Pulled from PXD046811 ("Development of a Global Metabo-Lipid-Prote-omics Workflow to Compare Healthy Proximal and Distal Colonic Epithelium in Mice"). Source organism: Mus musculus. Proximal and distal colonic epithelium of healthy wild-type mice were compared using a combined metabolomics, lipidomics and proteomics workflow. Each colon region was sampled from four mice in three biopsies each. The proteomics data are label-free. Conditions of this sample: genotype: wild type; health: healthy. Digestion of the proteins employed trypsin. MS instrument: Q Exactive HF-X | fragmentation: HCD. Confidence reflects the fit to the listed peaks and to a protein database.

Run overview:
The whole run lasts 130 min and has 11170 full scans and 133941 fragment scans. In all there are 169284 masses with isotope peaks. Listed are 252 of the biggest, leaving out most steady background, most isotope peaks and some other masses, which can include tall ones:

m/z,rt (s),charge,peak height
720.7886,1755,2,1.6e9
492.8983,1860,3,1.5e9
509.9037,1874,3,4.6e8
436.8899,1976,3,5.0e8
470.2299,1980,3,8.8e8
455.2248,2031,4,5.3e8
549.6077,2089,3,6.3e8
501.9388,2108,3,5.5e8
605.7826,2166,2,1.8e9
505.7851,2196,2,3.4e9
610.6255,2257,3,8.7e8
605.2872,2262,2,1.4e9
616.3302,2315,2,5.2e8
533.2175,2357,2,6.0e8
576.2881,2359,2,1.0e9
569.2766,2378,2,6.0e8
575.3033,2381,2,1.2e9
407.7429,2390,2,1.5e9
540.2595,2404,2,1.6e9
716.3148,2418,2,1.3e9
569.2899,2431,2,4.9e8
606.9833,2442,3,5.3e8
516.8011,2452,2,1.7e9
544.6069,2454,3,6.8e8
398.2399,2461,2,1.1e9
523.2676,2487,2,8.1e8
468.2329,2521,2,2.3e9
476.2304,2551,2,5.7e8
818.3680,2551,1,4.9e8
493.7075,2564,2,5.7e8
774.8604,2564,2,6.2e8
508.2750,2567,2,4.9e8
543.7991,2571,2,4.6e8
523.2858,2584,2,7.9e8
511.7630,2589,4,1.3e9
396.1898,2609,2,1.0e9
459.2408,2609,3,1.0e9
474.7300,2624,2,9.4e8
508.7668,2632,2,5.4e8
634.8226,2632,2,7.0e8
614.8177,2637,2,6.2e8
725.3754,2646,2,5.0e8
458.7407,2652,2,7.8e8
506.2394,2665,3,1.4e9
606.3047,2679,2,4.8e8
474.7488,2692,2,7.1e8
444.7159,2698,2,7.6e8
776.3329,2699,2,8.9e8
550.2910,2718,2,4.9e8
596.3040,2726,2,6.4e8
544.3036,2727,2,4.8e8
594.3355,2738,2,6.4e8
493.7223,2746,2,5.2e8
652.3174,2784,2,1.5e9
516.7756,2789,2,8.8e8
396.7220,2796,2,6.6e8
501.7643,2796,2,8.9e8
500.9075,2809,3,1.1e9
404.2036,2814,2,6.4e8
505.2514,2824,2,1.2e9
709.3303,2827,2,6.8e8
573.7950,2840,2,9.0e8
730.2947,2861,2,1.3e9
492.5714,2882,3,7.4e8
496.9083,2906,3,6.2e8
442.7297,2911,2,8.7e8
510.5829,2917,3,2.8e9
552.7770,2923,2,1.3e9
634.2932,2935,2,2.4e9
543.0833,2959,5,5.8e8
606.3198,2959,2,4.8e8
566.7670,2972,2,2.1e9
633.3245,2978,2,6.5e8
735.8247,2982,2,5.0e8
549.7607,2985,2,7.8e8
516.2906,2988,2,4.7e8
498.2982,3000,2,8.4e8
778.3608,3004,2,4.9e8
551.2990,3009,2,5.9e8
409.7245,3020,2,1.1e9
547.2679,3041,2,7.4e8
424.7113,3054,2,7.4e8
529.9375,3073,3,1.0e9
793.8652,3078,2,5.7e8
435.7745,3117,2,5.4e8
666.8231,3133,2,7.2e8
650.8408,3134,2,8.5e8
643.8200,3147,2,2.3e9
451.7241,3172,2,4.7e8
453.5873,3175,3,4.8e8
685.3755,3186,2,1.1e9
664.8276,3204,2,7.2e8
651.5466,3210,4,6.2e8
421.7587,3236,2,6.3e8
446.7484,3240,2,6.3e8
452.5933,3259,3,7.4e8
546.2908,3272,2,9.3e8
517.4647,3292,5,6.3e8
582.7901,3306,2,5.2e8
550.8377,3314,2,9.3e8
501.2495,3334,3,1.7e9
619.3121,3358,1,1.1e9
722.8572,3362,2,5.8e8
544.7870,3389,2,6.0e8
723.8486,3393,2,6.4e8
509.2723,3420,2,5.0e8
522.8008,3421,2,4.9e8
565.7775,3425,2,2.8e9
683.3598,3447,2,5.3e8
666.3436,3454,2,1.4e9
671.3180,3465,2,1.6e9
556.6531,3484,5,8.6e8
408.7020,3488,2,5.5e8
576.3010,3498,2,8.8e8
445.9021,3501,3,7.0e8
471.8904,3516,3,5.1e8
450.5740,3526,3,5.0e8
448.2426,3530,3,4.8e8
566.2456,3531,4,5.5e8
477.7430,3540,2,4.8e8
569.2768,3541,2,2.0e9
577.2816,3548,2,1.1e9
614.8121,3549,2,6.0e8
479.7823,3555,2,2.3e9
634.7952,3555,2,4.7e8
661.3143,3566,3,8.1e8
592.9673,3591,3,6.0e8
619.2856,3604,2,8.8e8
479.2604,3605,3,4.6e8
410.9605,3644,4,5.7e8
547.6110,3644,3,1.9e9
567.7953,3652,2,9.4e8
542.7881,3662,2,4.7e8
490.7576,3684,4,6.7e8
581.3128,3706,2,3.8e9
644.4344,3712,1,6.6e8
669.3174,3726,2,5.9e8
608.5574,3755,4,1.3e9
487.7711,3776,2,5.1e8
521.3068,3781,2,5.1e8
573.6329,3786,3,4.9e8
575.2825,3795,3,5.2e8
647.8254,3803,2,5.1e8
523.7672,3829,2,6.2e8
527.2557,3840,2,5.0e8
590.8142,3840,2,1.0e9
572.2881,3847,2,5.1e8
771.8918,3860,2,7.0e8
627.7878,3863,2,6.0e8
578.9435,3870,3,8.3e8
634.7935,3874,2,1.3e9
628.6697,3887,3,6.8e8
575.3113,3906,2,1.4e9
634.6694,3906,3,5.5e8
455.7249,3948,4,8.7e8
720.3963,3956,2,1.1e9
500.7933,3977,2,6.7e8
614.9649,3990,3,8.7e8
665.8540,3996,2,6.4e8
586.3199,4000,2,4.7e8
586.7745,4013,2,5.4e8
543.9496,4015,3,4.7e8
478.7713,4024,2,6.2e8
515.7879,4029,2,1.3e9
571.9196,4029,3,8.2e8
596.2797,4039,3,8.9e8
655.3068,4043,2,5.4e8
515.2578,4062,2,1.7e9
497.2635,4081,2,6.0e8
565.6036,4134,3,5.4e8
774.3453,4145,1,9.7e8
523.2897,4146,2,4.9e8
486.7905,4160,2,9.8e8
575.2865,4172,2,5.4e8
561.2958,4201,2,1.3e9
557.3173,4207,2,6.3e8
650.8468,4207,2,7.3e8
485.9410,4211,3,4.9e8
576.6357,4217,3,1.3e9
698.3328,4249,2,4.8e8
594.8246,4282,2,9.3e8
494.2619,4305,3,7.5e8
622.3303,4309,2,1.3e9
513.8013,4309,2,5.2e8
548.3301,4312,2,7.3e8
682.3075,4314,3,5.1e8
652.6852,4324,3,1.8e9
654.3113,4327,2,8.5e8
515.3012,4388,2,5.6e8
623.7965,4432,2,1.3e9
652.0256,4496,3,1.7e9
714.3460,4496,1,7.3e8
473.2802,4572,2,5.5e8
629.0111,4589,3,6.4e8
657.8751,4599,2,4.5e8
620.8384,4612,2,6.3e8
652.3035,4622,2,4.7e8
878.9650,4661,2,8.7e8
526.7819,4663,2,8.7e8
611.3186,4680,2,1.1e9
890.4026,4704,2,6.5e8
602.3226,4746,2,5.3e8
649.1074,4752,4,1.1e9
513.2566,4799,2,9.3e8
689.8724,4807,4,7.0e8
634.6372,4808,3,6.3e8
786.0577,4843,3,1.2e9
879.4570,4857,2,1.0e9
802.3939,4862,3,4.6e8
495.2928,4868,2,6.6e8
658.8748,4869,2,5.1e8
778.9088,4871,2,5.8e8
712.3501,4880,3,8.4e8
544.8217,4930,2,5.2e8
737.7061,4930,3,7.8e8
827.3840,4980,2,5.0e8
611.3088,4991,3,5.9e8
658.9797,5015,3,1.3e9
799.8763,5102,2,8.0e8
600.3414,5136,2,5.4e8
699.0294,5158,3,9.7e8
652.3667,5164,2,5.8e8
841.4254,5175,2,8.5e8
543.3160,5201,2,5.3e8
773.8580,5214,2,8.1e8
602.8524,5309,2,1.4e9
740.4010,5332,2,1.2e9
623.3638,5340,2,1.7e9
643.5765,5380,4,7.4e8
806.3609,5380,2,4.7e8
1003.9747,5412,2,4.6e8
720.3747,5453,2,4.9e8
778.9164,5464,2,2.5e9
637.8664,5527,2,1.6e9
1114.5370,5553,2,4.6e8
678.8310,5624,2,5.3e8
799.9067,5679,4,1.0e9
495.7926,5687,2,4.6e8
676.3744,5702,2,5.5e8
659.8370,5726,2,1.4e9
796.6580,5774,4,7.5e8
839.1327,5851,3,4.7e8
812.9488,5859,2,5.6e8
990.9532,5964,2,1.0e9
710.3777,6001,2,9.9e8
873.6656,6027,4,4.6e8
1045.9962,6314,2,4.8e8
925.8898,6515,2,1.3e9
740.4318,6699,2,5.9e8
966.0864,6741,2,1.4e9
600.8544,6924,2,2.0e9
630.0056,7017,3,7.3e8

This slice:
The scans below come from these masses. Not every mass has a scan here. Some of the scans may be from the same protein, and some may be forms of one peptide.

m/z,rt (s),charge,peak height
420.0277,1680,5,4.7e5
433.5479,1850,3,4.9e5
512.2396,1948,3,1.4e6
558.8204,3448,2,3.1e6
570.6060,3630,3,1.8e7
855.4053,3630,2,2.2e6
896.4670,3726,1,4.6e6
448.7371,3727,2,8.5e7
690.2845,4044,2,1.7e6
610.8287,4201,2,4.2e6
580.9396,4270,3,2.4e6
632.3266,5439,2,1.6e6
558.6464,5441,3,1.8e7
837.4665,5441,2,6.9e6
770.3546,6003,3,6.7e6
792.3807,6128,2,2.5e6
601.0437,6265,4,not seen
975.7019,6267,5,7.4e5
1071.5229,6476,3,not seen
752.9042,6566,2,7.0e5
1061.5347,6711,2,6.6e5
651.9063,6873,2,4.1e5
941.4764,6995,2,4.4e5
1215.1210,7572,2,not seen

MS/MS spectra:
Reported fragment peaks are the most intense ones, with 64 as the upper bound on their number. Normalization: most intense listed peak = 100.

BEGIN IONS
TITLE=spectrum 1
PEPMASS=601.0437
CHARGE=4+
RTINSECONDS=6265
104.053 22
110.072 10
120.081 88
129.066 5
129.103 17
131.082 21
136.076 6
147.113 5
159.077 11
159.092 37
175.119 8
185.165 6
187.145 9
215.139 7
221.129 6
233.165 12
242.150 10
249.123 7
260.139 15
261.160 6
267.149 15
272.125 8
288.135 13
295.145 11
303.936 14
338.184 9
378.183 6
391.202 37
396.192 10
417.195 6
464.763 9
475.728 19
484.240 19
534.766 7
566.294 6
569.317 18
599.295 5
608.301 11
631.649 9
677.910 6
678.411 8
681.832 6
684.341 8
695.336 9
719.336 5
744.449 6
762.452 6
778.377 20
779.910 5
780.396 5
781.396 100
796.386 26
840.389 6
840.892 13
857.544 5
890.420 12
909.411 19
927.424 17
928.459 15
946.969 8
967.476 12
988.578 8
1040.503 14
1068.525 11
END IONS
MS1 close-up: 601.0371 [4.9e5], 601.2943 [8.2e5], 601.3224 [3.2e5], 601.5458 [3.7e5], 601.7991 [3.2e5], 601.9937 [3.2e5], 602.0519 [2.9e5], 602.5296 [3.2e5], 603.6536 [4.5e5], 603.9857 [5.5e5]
Fragment matches: none
Ranked matches: no confident match

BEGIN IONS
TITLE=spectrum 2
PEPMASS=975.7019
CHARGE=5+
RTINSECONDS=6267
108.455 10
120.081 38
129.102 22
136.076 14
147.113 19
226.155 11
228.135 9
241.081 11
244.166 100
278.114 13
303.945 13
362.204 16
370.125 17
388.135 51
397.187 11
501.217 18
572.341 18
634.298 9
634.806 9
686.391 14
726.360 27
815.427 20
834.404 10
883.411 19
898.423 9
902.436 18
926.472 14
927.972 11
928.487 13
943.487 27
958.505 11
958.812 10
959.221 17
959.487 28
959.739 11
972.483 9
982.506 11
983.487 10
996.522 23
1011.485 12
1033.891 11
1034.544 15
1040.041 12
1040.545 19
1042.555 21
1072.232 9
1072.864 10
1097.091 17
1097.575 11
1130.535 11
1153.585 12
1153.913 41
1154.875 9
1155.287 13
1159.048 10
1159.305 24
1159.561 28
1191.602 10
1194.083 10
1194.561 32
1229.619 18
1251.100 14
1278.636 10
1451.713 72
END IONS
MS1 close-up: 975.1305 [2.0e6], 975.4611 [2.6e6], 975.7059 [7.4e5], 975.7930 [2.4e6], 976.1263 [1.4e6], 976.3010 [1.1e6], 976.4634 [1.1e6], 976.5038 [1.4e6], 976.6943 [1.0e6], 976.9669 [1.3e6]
Fragment matches: none
Ranked matches: no reliable match

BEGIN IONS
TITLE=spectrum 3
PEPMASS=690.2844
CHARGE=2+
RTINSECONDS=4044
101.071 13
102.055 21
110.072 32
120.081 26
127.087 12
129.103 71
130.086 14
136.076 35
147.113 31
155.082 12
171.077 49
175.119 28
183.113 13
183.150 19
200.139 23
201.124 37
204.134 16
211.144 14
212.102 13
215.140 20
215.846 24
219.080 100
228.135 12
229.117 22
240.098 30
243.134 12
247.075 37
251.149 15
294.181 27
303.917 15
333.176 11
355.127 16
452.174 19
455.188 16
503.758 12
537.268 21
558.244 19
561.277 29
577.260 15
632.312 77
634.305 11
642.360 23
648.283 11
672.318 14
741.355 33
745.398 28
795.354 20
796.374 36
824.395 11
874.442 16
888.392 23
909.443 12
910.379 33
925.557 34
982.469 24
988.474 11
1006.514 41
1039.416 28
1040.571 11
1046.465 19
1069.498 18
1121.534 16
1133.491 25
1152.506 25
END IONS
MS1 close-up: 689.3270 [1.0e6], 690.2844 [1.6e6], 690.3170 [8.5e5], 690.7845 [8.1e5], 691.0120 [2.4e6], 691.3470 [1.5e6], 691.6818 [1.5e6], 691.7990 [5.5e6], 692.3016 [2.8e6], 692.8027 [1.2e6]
Fragment matches:
147.11 y1
294.18 y2
537.27 y4
741.36 y6
888.39 y7
1046.47 y9
1133.49 y10
247.08 b2
129.10 y1-H2O
130.09 y1-NH3
824.40 y7-CH4SO
982.47 y9-CH4SO
1069.50 y10-CH4SO
558.24 y10-H2O²⁺
219.08 a2
102.06 immonium E
120.08 immonium F
Ranked matches:
* DMSGTM(ox)GFNEFK - 99%
Protein: Sorcin (Sri, Q6P069)
Probable co-eluting peptide: EVLEDFAEDGEK/2 at m/z 690.81, with b2 229.12, y3 333.18, y6 648.28, y7 795.35, y8 910.38, y9 1039.42, y10 1152.51

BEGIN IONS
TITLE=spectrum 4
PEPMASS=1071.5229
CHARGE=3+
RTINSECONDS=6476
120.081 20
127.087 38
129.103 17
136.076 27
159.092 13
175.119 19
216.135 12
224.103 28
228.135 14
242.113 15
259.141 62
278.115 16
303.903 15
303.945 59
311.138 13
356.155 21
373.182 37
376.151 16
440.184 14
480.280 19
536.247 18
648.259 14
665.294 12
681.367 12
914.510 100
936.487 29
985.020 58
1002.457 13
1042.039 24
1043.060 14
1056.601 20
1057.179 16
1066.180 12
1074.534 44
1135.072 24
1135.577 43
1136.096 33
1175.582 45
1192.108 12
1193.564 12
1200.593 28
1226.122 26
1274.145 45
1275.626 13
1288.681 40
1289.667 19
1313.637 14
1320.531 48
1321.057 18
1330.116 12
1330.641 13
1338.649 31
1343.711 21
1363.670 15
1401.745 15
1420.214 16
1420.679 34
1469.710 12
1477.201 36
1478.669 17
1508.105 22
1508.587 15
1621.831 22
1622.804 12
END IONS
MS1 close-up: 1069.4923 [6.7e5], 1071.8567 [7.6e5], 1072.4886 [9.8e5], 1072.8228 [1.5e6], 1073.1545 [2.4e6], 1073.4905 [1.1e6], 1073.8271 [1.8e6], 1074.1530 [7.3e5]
Fragment matches:
914.51 y8
1074.53 y9
1420.21 y23²⁺
129.10 y1-H2O
1226.12 y20-H2O²⁺
120.08 immonium F
159.09 immonium W
Ranked matches:
* GLDSWPSSFC(cam)TQKPRKFDC(cam)ELPDISLK picked at isotope +1 - 15%
* GLDSWPSSFC(cam)TQ(deam)KPRKFDC(cam)ELPDISLK - 10%
Protein: RB1-inducible coiled-coil protein 1 (Rb1cc1, Q9ESK9), if the peptide is right

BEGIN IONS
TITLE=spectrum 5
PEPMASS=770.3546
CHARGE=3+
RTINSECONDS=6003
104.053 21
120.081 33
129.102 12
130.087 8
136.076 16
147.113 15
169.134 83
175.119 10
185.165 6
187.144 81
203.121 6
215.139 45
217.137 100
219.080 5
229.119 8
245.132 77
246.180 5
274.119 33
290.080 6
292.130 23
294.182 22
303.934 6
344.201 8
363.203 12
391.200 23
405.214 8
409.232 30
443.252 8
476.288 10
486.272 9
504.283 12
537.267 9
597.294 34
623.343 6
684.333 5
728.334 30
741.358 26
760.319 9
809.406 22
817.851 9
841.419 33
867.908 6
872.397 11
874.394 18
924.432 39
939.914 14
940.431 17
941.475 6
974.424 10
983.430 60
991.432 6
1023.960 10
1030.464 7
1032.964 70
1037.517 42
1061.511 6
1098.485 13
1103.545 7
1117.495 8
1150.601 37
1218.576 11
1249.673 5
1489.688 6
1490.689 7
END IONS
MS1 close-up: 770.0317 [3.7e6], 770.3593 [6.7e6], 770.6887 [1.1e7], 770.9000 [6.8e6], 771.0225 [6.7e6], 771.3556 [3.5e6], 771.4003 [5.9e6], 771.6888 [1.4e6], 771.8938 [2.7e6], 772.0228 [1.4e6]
Compared with scan 3, this peptide measures about 929.49 Da heavier. Recurring here: that scan's y1, y2, y4 and y6.
Fragment matches:
147.11 y1
294.18 y2
537.27 y4
684.33 y5
741.36 y6
872.40 y7
1030.46 y9
1117.50 y10
817.85 y14²⁺
874.39 y15²⁺
939.91 y16²⁺
983.43 y17²⁺
1032.96 y18²⁺
1098.49 y19²⁺
245.13 b2
344.20 b3
1061.51 b9
129.10 y1-H2O
130.09 y1-NH3
405.21 y3-H2O
974.42 y17-H2O²⁺
1023.96 y18-H2O²⁺
217.14 a2
219.08 int SM
229.12 int LD
104.05 immonium M
120.08 immonium F
Ranked matches:
* LMVSMLDRDMSGTMGFNEFK - 99%
Protein: Sorcin (Sri, Q6P069)
Probable co-eluting peptide: GSFVLLDGETFEVK/2 at m/z 770.89, with y2 246.18, b3 292.13, b4 391.20, b5 504.28, y5 623.34, y7 809.41, y8 924.43, y9 1037.52, y10 1150.60, y11 1249.67

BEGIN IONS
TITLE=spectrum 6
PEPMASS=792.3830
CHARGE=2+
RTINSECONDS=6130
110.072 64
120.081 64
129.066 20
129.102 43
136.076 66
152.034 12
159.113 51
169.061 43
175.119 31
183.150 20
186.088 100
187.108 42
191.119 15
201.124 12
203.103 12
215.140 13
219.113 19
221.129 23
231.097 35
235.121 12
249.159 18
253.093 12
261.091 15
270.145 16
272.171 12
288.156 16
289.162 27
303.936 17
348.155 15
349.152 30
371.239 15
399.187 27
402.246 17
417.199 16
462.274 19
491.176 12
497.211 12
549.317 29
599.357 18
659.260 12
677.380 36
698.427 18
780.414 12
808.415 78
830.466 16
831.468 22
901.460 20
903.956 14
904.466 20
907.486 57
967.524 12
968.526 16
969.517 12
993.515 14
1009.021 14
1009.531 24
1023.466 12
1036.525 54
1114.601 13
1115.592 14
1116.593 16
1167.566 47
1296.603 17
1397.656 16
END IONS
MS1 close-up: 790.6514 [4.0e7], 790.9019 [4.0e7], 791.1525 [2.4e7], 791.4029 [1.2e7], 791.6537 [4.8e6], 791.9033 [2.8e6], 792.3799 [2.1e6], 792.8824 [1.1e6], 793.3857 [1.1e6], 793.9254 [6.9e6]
Fragment matches:
175.12 y1
289.16 y2
402.25 y3
549.32 y4
677.38 y5
808.42 y6
907.49 y7
1036.53 y8
1167.57 y9
1296.60 y10
1397.66 y11
187.11 b2
288.16 b3
417.20 b4
270.15 b3-H2O
399.19 b4-H2O
159.11 a2
201.12 int VT
203.10 int TE-CO
231.10 int TE
261.09 int EM
120.08 immonium F
Ranked matches:
* SVTEMEVMQFLNR - 99%
Protein: Telomerase protein component 1 (Tep1, P97499)

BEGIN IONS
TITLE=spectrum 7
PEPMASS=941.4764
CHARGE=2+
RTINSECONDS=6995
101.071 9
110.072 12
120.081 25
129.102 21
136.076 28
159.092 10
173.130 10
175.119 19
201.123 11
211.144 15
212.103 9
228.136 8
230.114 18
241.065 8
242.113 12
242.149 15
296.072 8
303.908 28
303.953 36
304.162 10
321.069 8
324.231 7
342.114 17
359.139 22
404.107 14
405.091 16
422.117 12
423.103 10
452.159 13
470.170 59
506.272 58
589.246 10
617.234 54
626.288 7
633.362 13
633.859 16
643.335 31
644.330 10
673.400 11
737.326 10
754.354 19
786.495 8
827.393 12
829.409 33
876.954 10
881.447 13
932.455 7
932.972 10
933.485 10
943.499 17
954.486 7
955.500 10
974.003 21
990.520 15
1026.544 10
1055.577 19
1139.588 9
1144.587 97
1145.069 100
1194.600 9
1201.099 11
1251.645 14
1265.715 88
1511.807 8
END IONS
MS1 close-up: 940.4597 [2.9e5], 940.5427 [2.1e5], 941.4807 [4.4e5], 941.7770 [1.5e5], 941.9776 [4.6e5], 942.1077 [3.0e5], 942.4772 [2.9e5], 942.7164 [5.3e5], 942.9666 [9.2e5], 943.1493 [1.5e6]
Fragment matches:
175.12 y1
506.27 y4
643.34 y5
829.41 y6
1055.58 y8
1265.72 y10
633.36 y10²⁺
241.07 b2
342.11 b3
470.17 b4
617.23 b5
452.16 b4-H2O
589.25 a5
932.97 precursor-NH3²⁺
324.23 int PLI
101.07 immonium Q
110.07 immonium H
120.08 immonium F
136.08 immonium Y
159.09 immonium W
633.86 y10²⁺+i
Ranked matches:
* C(pyrocam)PTQFPLILWHPYAR - 75%
Protein: Protein Niban 2 (Niban2, Q8R1F1), if the peptide is right

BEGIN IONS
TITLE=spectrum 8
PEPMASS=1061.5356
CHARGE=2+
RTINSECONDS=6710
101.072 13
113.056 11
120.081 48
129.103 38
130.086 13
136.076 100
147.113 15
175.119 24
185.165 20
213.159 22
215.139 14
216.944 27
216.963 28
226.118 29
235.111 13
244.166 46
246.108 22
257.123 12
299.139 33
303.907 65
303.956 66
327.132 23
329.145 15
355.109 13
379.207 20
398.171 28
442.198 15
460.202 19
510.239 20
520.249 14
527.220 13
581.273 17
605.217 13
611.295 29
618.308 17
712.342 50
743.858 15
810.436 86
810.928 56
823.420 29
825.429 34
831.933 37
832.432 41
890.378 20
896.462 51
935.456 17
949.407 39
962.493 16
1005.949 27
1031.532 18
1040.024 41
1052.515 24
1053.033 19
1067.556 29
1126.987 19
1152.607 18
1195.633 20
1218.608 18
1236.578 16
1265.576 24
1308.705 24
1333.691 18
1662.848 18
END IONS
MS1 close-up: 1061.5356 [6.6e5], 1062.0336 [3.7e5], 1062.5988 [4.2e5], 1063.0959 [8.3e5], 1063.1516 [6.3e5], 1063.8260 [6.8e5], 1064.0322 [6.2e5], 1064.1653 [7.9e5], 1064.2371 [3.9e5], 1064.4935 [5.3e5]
Fragment matches:
175.12 y1
379.21 y3
611.30 y5
712.34 y6
825.43 y7
896.46 y8
1067.56 y9
1308.71 y11
1662.85 y14
831.93 y14²⁺
246.11 b3
460.20 b5
823.42 y14-NH3²⁺
101.07 immonium Q
120.08 immonium F
832.43 y14²⁺+i
Ranked matches:
* SGTVDPQELQK(carb)ALTTMGFR - 90%
Protein: Sorcin (Sri, Q6P069)

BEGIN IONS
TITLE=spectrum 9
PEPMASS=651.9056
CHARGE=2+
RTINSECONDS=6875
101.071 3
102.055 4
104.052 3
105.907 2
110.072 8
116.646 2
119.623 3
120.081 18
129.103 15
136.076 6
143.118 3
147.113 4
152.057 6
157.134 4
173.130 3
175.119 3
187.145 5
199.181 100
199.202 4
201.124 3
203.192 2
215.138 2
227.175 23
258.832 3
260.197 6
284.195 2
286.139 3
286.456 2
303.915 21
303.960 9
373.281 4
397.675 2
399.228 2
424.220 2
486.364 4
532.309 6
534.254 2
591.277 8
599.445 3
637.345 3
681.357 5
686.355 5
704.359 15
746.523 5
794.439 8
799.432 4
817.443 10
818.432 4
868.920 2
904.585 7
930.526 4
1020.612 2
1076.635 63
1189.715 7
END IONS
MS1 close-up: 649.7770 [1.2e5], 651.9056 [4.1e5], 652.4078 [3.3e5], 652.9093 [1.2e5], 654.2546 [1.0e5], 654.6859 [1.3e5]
Fragment matches:
147.11 y1
260.20 y2
373.28 y3
486.36 y4
599.45 y5
746.52 y6
904.59 y8
1076.64 y10
1189.72 y11
227.18 b2
284.20 b3
399.23 b4
704.36 b7
817.44 b8
930.53 b9
129.10 y1-H2O
686.36 b7-H2O
799.43 b8-H2O
199.18 a2
286.14 int IGD
120.08 immonium F
Ranked matches:
* IIGDSAFLLILK - 99%
Protein: Alpha-mannosidase 2 (Man2a1, P27046)

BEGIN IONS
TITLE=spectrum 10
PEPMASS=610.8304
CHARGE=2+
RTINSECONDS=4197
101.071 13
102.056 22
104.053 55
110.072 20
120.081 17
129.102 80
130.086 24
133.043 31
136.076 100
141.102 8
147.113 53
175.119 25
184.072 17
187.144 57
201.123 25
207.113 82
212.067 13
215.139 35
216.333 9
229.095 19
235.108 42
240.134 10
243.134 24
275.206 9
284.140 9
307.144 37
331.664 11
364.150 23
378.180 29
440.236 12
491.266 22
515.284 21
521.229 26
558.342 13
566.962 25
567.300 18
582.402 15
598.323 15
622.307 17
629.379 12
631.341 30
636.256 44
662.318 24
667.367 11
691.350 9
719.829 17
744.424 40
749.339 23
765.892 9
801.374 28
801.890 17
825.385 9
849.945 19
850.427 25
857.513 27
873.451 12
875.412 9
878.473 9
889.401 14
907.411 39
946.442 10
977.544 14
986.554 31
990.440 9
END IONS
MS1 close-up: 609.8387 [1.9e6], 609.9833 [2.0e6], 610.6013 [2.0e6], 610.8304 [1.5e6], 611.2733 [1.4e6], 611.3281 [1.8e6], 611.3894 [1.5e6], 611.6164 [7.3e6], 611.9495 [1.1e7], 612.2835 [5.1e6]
Fragment matches:
147.11 y1
631.34 y5
744.42 y6
857.51 y7
986.55 y8
235.11 b2
364.15 b3
129.10 y1-H2O
130.09 y1-NH3
207.11 a2
101.07 immonium Q
102.06 immonium E
136.08 immonium Y
Ranked matches:
* YAELIQNLEK - 45%
* YEALIQNLEK - 30%
The order of two neighbouring residues is in doubt.
Probable co-eluting peptide: KGTDIM(ox)YTGTLDC(cam)WR/3 at m/z 611.62, with y1 175.12, b5 515.28, y3 521.23, y4 636.26, b6 662.32, y5 749.34, b7 825.39, y7 907.41

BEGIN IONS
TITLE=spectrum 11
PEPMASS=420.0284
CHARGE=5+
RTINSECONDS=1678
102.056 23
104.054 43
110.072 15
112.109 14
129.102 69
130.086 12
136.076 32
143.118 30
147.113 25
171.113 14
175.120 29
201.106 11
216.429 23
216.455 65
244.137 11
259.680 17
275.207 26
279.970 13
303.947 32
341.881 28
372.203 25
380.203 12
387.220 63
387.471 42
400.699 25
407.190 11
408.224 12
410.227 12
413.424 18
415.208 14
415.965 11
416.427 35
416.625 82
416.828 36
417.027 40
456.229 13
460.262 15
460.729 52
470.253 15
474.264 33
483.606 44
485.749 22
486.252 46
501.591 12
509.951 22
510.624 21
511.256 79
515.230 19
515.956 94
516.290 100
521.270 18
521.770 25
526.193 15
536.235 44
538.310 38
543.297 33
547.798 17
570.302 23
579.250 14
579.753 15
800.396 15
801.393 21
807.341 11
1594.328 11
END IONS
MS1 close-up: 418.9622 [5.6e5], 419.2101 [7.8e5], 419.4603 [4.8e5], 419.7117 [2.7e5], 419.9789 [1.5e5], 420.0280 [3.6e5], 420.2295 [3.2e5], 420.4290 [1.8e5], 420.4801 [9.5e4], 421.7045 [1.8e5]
Fragment matches:
175.12 y1
460.73 y7²⁺
511.26 y8²⁺
543.30 y13³⁺
244.14 b2
372.20 b3
410.23 b7²⁺
474.26 b8²⁺
538.31 b9²⁺
416.43 precursor-H2O⁵⁺
416.63 precursor-NH3⁵⁺
102.06 immonium E
416.83 precursor-NH3⁵⁺+i
417.03 precursor-NH3⁵⁺+2i
Ranked matches:
* SRQPPRPQKTERPFSER - 99%
Protein: Telomerase protein component 1 (Tep1, P97499)

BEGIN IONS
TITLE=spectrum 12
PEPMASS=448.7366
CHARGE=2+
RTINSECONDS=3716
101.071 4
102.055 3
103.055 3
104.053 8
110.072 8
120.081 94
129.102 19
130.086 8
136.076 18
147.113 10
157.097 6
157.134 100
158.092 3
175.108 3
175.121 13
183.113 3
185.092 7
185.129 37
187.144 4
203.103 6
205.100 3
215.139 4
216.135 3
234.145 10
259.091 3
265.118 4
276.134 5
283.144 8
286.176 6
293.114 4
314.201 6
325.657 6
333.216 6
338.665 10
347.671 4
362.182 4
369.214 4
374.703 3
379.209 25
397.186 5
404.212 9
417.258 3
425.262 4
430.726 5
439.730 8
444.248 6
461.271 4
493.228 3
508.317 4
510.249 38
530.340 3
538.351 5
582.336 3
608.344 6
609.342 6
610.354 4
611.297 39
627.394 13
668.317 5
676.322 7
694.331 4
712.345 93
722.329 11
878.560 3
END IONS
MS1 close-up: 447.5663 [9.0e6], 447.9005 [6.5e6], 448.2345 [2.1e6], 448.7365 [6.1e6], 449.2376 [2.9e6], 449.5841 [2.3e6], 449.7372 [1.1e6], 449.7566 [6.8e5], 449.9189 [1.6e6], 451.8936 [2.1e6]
Relative to scan 8, this peptide measures about 1225.60 Da lighter. Recurring here: that scan's y1, y3, y5 and y6.
Fragment matches:
175.12 y1
379.21 y3
510.25 y4
611.30 y5
712.35 y6
185.13 b2
286.18 b3
158.09 y1-NH3
362.18 y3-NH3
493.23 y4-NH3
694.33 y6-H2O
347.67 y6-H2O²⁺
404.21 y7-H2O²⁺
369.21 b4-H2O
157.13 a2
439.73 precursor-H2O²⁺
175.11 int TT-CO
185.09 int TT-H2O
187.14 int LT-CO
203.10 int TT
215.14 int LT
104.05 immonium M
120.08 immonium F
Ranked matches:
* ALTTMGFR - 99%
Protein: Sorcin (Sri, Q6P069)

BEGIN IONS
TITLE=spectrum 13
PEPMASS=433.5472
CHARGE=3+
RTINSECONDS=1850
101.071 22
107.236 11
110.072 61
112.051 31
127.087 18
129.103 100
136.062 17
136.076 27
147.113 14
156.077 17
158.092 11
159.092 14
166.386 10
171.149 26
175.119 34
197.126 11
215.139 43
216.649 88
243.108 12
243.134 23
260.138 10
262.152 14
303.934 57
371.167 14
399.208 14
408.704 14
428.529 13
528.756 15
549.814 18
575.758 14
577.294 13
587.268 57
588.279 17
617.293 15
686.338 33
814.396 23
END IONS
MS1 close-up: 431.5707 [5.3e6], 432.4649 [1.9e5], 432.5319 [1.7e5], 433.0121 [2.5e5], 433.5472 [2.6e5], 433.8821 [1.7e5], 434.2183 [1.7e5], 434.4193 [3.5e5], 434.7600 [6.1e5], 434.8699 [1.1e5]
Fragment matches:
175.12 y1
262.15 y2
399.21 y3
587.27 y5
686.34 y6
814.40 y7
528.76 y10²⁺
243.13 b2
158.09 y1-NH3
215.14 a2
243.11 int GGQ
371.17 int GGQQ
101.07 immonium Q
110.07 immonium H
Ranked matches:
* LEGGQQVGMHSR - 99%
Protein: Serine/threonine-protein kinase Nek9 (Nek9, Q8K1R7)

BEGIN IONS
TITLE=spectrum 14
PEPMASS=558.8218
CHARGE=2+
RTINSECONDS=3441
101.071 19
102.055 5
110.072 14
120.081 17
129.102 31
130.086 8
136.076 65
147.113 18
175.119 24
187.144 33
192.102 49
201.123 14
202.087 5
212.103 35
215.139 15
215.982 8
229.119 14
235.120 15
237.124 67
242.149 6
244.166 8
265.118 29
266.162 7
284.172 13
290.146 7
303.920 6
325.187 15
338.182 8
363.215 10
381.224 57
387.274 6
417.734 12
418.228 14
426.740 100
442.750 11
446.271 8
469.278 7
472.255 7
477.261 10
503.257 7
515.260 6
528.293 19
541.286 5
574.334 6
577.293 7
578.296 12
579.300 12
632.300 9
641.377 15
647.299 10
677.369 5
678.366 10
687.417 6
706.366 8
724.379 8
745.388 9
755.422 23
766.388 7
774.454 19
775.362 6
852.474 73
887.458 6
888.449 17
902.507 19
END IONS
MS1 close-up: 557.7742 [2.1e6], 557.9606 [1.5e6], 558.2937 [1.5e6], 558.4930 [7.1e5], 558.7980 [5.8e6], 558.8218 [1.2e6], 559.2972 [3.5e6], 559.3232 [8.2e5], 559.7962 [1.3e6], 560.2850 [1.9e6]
Fragment matches:
175.12 y1
446.27 y4
687.42 y6
774.45 y7
902.51 y8
215.14 b2
442.75 y8-H2O²⁺
325.19 b3-H2O
187.14 a2
101.07 immonium Q
Ranked matches:
* TLQSQLATVR - 90%
Protein: Coiled-coil and C2 domain-containing protein 1B (Cc2d1b, Q8BRN9)
Probable co-eluting peptide: QKAETVQAALEEAQR/3 at m/z 557.96, with y4 503.26, y5 632.30, y6 745.39, y8 887.46

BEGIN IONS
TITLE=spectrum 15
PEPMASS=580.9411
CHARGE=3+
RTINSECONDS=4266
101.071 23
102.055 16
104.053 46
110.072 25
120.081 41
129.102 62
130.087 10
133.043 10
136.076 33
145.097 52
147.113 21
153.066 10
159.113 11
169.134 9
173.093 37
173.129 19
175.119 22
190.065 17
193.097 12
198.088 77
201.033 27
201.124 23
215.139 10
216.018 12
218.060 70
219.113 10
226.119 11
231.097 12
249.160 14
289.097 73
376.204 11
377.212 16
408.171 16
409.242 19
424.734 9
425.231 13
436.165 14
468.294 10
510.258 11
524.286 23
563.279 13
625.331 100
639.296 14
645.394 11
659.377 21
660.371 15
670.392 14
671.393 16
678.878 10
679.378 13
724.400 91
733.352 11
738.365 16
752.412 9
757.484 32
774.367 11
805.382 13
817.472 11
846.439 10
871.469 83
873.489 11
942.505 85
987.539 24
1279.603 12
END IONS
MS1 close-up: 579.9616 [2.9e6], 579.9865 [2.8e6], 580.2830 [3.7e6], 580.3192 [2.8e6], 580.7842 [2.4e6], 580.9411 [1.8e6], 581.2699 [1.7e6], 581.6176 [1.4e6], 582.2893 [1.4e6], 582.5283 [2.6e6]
Fragment matches:
147.11 y1
510.26 y4
639.30 y5
738.37 y6
1279.60 y11
805.38 y14²⁺
129.10 y1-H2O
130.09 y1-NH3
102.06 immonium E
104.05 immonium M
120.08 immonium F
Ranked matches:
* MSDKPDLSEVETFDK - 90%
Protein: Thymosin beta 15b like (Tmsb15l, Q8C0W0)

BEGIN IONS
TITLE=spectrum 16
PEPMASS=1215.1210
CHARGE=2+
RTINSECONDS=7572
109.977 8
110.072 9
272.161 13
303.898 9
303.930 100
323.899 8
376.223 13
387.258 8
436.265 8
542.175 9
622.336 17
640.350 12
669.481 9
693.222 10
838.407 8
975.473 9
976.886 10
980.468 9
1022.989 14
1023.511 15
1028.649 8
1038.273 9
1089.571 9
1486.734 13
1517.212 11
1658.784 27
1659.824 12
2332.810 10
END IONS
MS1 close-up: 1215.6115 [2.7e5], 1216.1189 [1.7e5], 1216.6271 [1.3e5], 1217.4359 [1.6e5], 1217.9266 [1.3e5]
Fragment matches:
838.41 y8
975.47 y9
1486.73 y14
1658.78 y16
1022.99 y19²⁺
272.16 b3
640.35 b6-H2O
110.07 immonium H
Ranked matches:
* GLTLSWIGDGNNILHSIMMSAAK - 90%
Protein: Ornithine transcarbamylase, mitochondrial (Otc, P11725)

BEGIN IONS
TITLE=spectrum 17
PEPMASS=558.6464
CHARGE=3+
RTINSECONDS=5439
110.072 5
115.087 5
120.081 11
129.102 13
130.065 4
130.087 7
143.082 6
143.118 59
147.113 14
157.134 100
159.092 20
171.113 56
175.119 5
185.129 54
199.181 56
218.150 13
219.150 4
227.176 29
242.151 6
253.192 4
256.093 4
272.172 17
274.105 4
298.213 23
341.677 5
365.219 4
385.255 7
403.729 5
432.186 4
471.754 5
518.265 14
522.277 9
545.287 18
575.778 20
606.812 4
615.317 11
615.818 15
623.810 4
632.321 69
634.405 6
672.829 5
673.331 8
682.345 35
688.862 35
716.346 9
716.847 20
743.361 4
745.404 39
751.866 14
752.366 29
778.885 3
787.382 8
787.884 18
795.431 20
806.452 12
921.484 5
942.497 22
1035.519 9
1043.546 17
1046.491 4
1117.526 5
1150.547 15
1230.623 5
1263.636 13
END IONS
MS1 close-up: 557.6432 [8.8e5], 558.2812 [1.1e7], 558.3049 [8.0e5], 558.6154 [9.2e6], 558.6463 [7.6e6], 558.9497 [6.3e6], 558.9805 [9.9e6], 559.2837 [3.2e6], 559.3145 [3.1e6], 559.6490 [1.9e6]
Fragment matches:
147.11 y1
218.15 y2
365.22 y3
634.41 y5
806.45 y7
403.73 y7²⁺
921.48 y8
1035.52 y9
518.27 y9²⁺
1150.55 y10
575.78 y10²⁺
1263.64 y11
632.32 y11²⁺
688.86 y12²⁺
745.40 y13²⁺
185.13 b2
298.21 b3
129.10 y1-H2O
130.09 y1-NH3
623.81 y11-NH3²⁺
157.13 a2
199.18 int IL-CO
227.18 int IL
120.08 immonium F
Ranked matches:
* AILILDNDGDRLFAK - 99%
Protein: Coatomer subunit zeta-1 (Copz1, P61924)
Probable co-eluting peptide: VAASDWTFLHC(cam)LPR/3 at m/z 558.28, with b2 171.11, y1 175.12, b3 242.15, y2 272.17, y3 385.26, y4 545.29, y5 682.35, y6 795.43, y7 942.50, y8 1043.55

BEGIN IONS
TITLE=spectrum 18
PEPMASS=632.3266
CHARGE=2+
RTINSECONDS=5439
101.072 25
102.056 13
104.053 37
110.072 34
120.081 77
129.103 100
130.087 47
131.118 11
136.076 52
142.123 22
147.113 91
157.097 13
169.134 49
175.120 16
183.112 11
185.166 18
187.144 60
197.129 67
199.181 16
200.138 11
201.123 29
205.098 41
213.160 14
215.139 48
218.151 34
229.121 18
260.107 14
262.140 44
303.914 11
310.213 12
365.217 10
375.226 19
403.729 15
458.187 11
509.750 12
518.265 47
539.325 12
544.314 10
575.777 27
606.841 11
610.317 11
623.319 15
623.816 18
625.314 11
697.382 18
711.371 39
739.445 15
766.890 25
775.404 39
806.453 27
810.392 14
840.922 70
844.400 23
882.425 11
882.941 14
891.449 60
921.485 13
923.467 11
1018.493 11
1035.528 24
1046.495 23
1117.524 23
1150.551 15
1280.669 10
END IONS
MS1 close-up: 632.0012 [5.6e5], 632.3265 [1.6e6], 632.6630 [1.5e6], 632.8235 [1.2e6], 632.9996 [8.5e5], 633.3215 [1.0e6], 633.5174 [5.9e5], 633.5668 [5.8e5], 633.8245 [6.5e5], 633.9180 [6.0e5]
Compared with scan 17, this peptide measures about 410.28 Da lighter. Recurring here: scan 17's y3, y7, y7²⁺, y8, y9, y9²⁺, y10 and y10²⁺.
Fragment matches:
147.11 y1
218.15 y2
365.22 y3
375.23 y6²⁺
806.45 y7
403.73 y7²⁺
921.49 y8
1035.53 y9
518.27 y9²⁺
1150.55 y10
575.78 y10²⁺
229.12 b2
458.19 b4
1046.50 b9
1117.52 b10
129.10 y1-H2O
130.09 y1-NH3
200.14 y2-H2O
1018.49 y9-NH3
509.75 y9-NH3²⁺
201.12 a2
623.32 precursor-H2O²⁺
623.82 precursor-NH3²⁺
120.08 immonium F
Ranked matches:
* LDNDGDRLFAK - 90%
Protein: Coatomer subunit zeta-1 (Copz1, P61924)

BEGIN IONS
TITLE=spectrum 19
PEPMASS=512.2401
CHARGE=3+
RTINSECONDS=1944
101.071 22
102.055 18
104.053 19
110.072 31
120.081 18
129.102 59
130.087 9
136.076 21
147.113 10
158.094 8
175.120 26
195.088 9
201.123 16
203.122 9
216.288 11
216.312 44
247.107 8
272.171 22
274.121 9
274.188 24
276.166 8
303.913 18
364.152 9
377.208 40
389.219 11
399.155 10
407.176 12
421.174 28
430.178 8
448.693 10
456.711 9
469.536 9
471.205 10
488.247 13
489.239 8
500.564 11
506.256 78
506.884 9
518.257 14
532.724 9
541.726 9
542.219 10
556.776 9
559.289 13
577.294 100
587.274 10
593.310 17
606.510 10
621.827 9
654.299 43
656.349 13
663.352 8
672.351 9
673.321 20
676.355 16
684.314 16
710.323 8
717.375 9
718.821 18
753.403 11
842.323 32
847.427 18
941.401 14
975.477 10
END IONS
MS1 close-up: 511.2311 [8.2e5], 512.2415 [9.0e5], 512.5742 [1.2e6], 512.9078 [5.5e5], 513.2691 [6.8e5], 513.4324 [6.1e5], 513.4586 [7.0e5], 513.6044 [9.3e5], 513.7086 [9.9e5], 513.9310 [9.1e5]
Fragment matches:
175.12 y1
276.17 y2
377.21 y3
506.26 y4
577.29 y5
676.36 y6
847.43 y8
975.48 y9
488.25 y9²⁺
556.78 y10²⁺
430.18 b7²⁺
158.09 y1-NH3
559.29 y5-H2O
274.12 b2-H2O
542.22 b4-H2O
364.15 b6-H2O²⁺
842.32 b7-NH3
421.17 b7-H2O²⁺
941.40 b8-NH3
471.21 b8-NH3²⁺
101.07 a1
102.06 immonium E
104.05 immonium M
110.07 immonium H
136.08 immonium Y
Ranked matches:
* QYMHQGNVAETTR - 99%
Protein: Coiled-coil and C2 domain-containing protein 1B (Cc2d1b, Q8BRN9)

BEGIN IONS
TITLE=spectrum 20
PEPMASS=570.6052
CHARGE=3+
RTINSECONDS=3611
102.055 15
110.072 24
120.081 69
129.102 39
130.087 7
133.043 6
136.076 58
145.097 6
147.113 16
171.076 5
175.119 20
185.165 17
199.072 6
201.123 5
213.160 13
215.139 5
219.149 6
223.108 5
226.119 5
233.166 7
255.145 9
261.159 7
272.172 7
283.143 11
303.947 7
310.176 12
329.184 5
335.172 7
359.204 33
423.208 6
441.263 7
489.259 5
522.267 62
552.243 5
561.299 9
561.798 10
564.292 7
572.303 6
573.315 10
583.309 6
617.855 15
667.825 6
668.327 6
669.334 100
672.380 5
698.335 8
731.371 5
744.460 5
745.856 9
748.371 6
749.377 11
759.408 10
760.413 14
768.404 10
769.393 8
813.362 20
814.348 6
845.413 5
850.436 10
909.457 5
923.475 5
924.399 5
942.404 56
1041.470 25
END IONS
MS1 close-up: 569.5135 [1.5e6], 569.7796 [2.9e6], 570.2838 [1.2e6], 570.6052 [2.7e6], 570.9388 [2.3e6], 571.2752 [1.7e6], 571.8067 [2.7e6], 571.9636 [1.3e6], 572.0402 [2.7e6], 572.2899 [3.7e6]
Fragment matches:
175.12 y1
272.17 y2
359.20 y3
522.27 y4
669.33 y5
335.17 y5²⁺
768.40 y6
583.31 b5
698.34 b6
813.36 b7
942.40 b8
1041.47 b9
255.15 y2-NH3
924.40 b8-H2O
102.06 immonium E
120.08 immonium F
136.08 immonium Y
Ranked matches:
* KPEEVDDEVFYSPR - 99%
Protein: Ornithine transcarbamylase, mitochondrial (Otc, P11725)

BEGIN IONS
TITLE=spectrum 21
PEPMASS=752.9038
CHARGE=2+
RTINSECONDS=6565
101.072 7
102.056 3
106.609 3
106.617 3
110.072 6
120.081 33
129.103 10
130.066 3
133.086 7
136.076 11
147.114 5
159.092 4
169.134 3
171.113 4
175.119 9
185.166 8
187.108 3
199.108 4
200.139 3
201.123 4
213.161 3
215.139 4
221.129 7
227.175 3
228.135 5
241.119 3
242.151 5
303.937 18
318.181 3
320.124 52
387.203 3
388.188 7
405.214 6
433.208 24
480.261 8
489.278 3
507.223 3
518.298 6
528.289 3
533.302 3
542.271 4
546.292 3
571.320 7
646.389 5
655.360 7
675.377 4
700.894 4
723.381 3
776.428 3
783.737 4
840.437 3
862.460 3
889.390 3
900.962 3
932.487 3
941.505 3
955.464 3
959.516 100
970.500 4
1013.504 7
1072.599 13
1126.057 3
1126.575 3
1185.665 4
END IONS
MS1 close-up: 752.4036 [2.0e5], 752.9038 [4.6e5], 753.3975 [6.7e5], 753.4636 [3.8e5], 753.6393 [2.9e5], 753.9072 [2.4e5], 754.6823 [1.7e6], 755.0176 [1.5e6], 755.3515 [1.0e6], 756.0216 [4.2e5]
Fragment matches:
175.12 y1
533.30 y5
646.39 y6
862.46 y8
959.52 y9
480.26 y9²⁺
1072.60 y10
320.12 b3
433.21 b4
546.29 b5
941.51 y9-H2O
405.21 a4
518.30 a5
171.11 int PT-CO
199.11 int PT
201.12 int LS
227.18 int LL
318.18 int GFL
120.08 immonium F
Ranked matches:
* DGFLLPTDLSSLAR - 99%
Protein: MIF4G domain-containing protein (Mif4gd, Q3UBZ5)

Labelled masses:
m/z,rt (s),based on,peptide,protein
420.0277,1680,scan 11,SRQPPRPQKTERPFSER,Tep1
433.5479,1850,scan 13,LEGGQQVGMHSR,Nek9
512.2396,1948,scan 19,QYMHQGNVAETTR,Cc2d1b
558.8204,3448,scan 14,TLQSQLATVR,Cc2d1b
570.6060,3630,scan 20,KPEEVDDEVFYSPR,Otc
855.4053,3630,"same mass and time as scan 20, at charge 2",KPEEVDDEVFYSPR,Otc
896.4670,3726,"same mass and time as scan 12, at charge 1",ALTTMGFR,Sri
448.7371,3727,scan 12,ALTTMGFR,Sri
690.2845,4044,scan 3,DMSGTM(ox)GFNEFK,Sri
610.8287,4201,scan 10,YAELIQNLEK (only a guess),-
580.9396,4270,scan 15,MSDKPDLSEVETFDK,Tmsb15l
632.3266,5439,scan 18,LDNDGDRLFAK,Copz1
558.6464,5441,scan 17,AILILDNDGDRLFAK,Copz1
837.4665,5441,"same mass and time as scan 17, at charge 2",AILILDNDGDRLFAK,Copz1
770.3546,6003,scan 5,LMVSMLDRDMSGTMGFNEFK,Sri
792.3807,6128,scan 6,SVTEMEVMQFLNR,Tep1
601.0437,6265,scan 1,unlabelled,-
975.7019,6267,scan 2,unlabelled,-
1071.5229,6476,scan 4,GLDSWPSSFC(cam)TQKPRKFDC(cam)ELPDISLK picked at isotope +1 (only a guess),"Rb1cc1, if the peptide is right"
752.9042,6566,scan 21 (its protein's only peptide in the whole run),DGFLLPTDLSSLAR,Mif4gd (rests on one peptide)
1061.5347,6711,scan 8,SGTVDPQELQK(carb)ALTTMGFR,Sri
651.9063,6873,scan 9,IIGDSAFLLILK,Man2a1
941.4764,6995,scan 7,C(pyrocam)PTQFPLILWHPYAR (uncertain),"Niban2, if the peptide is right"
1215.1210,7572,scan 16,GLTLSWIGDGNNILHSIMMSAAK,Otc

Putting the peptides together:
- Scans 3, 5, 8 and 12: 4 peptides of Sorcin (Sri, Q6P069). These scans cover residues 77-96 and 117-135 of its 198 residues.
- Scans 6 and 11: 2 peptides of Telomerase protein component 1 (Tep1, P97499). These scans cover residues 395-411 and 1012-1024 of its 2629 residues.
- Scans 14 and 19: 2 peptides of Coiled-coil and C2 domain-containing protein 1B (Cc2d1b, Q8BRN9). These scans cover residues 201-210 and 630-642 of its 848 residues.
- Scans 16 and 20: 2 peptides of Ornithine transcarbamylase, mitochondrial (Otc, P11725). These scans cover residues 188-210 and 307-320 of its 354 residues.
- Scans 17 and 18: 2 peptides of Coatomer subunit zeta-1 (Copz1, P61924). These scans cover residues 15-29 of its 177 residues.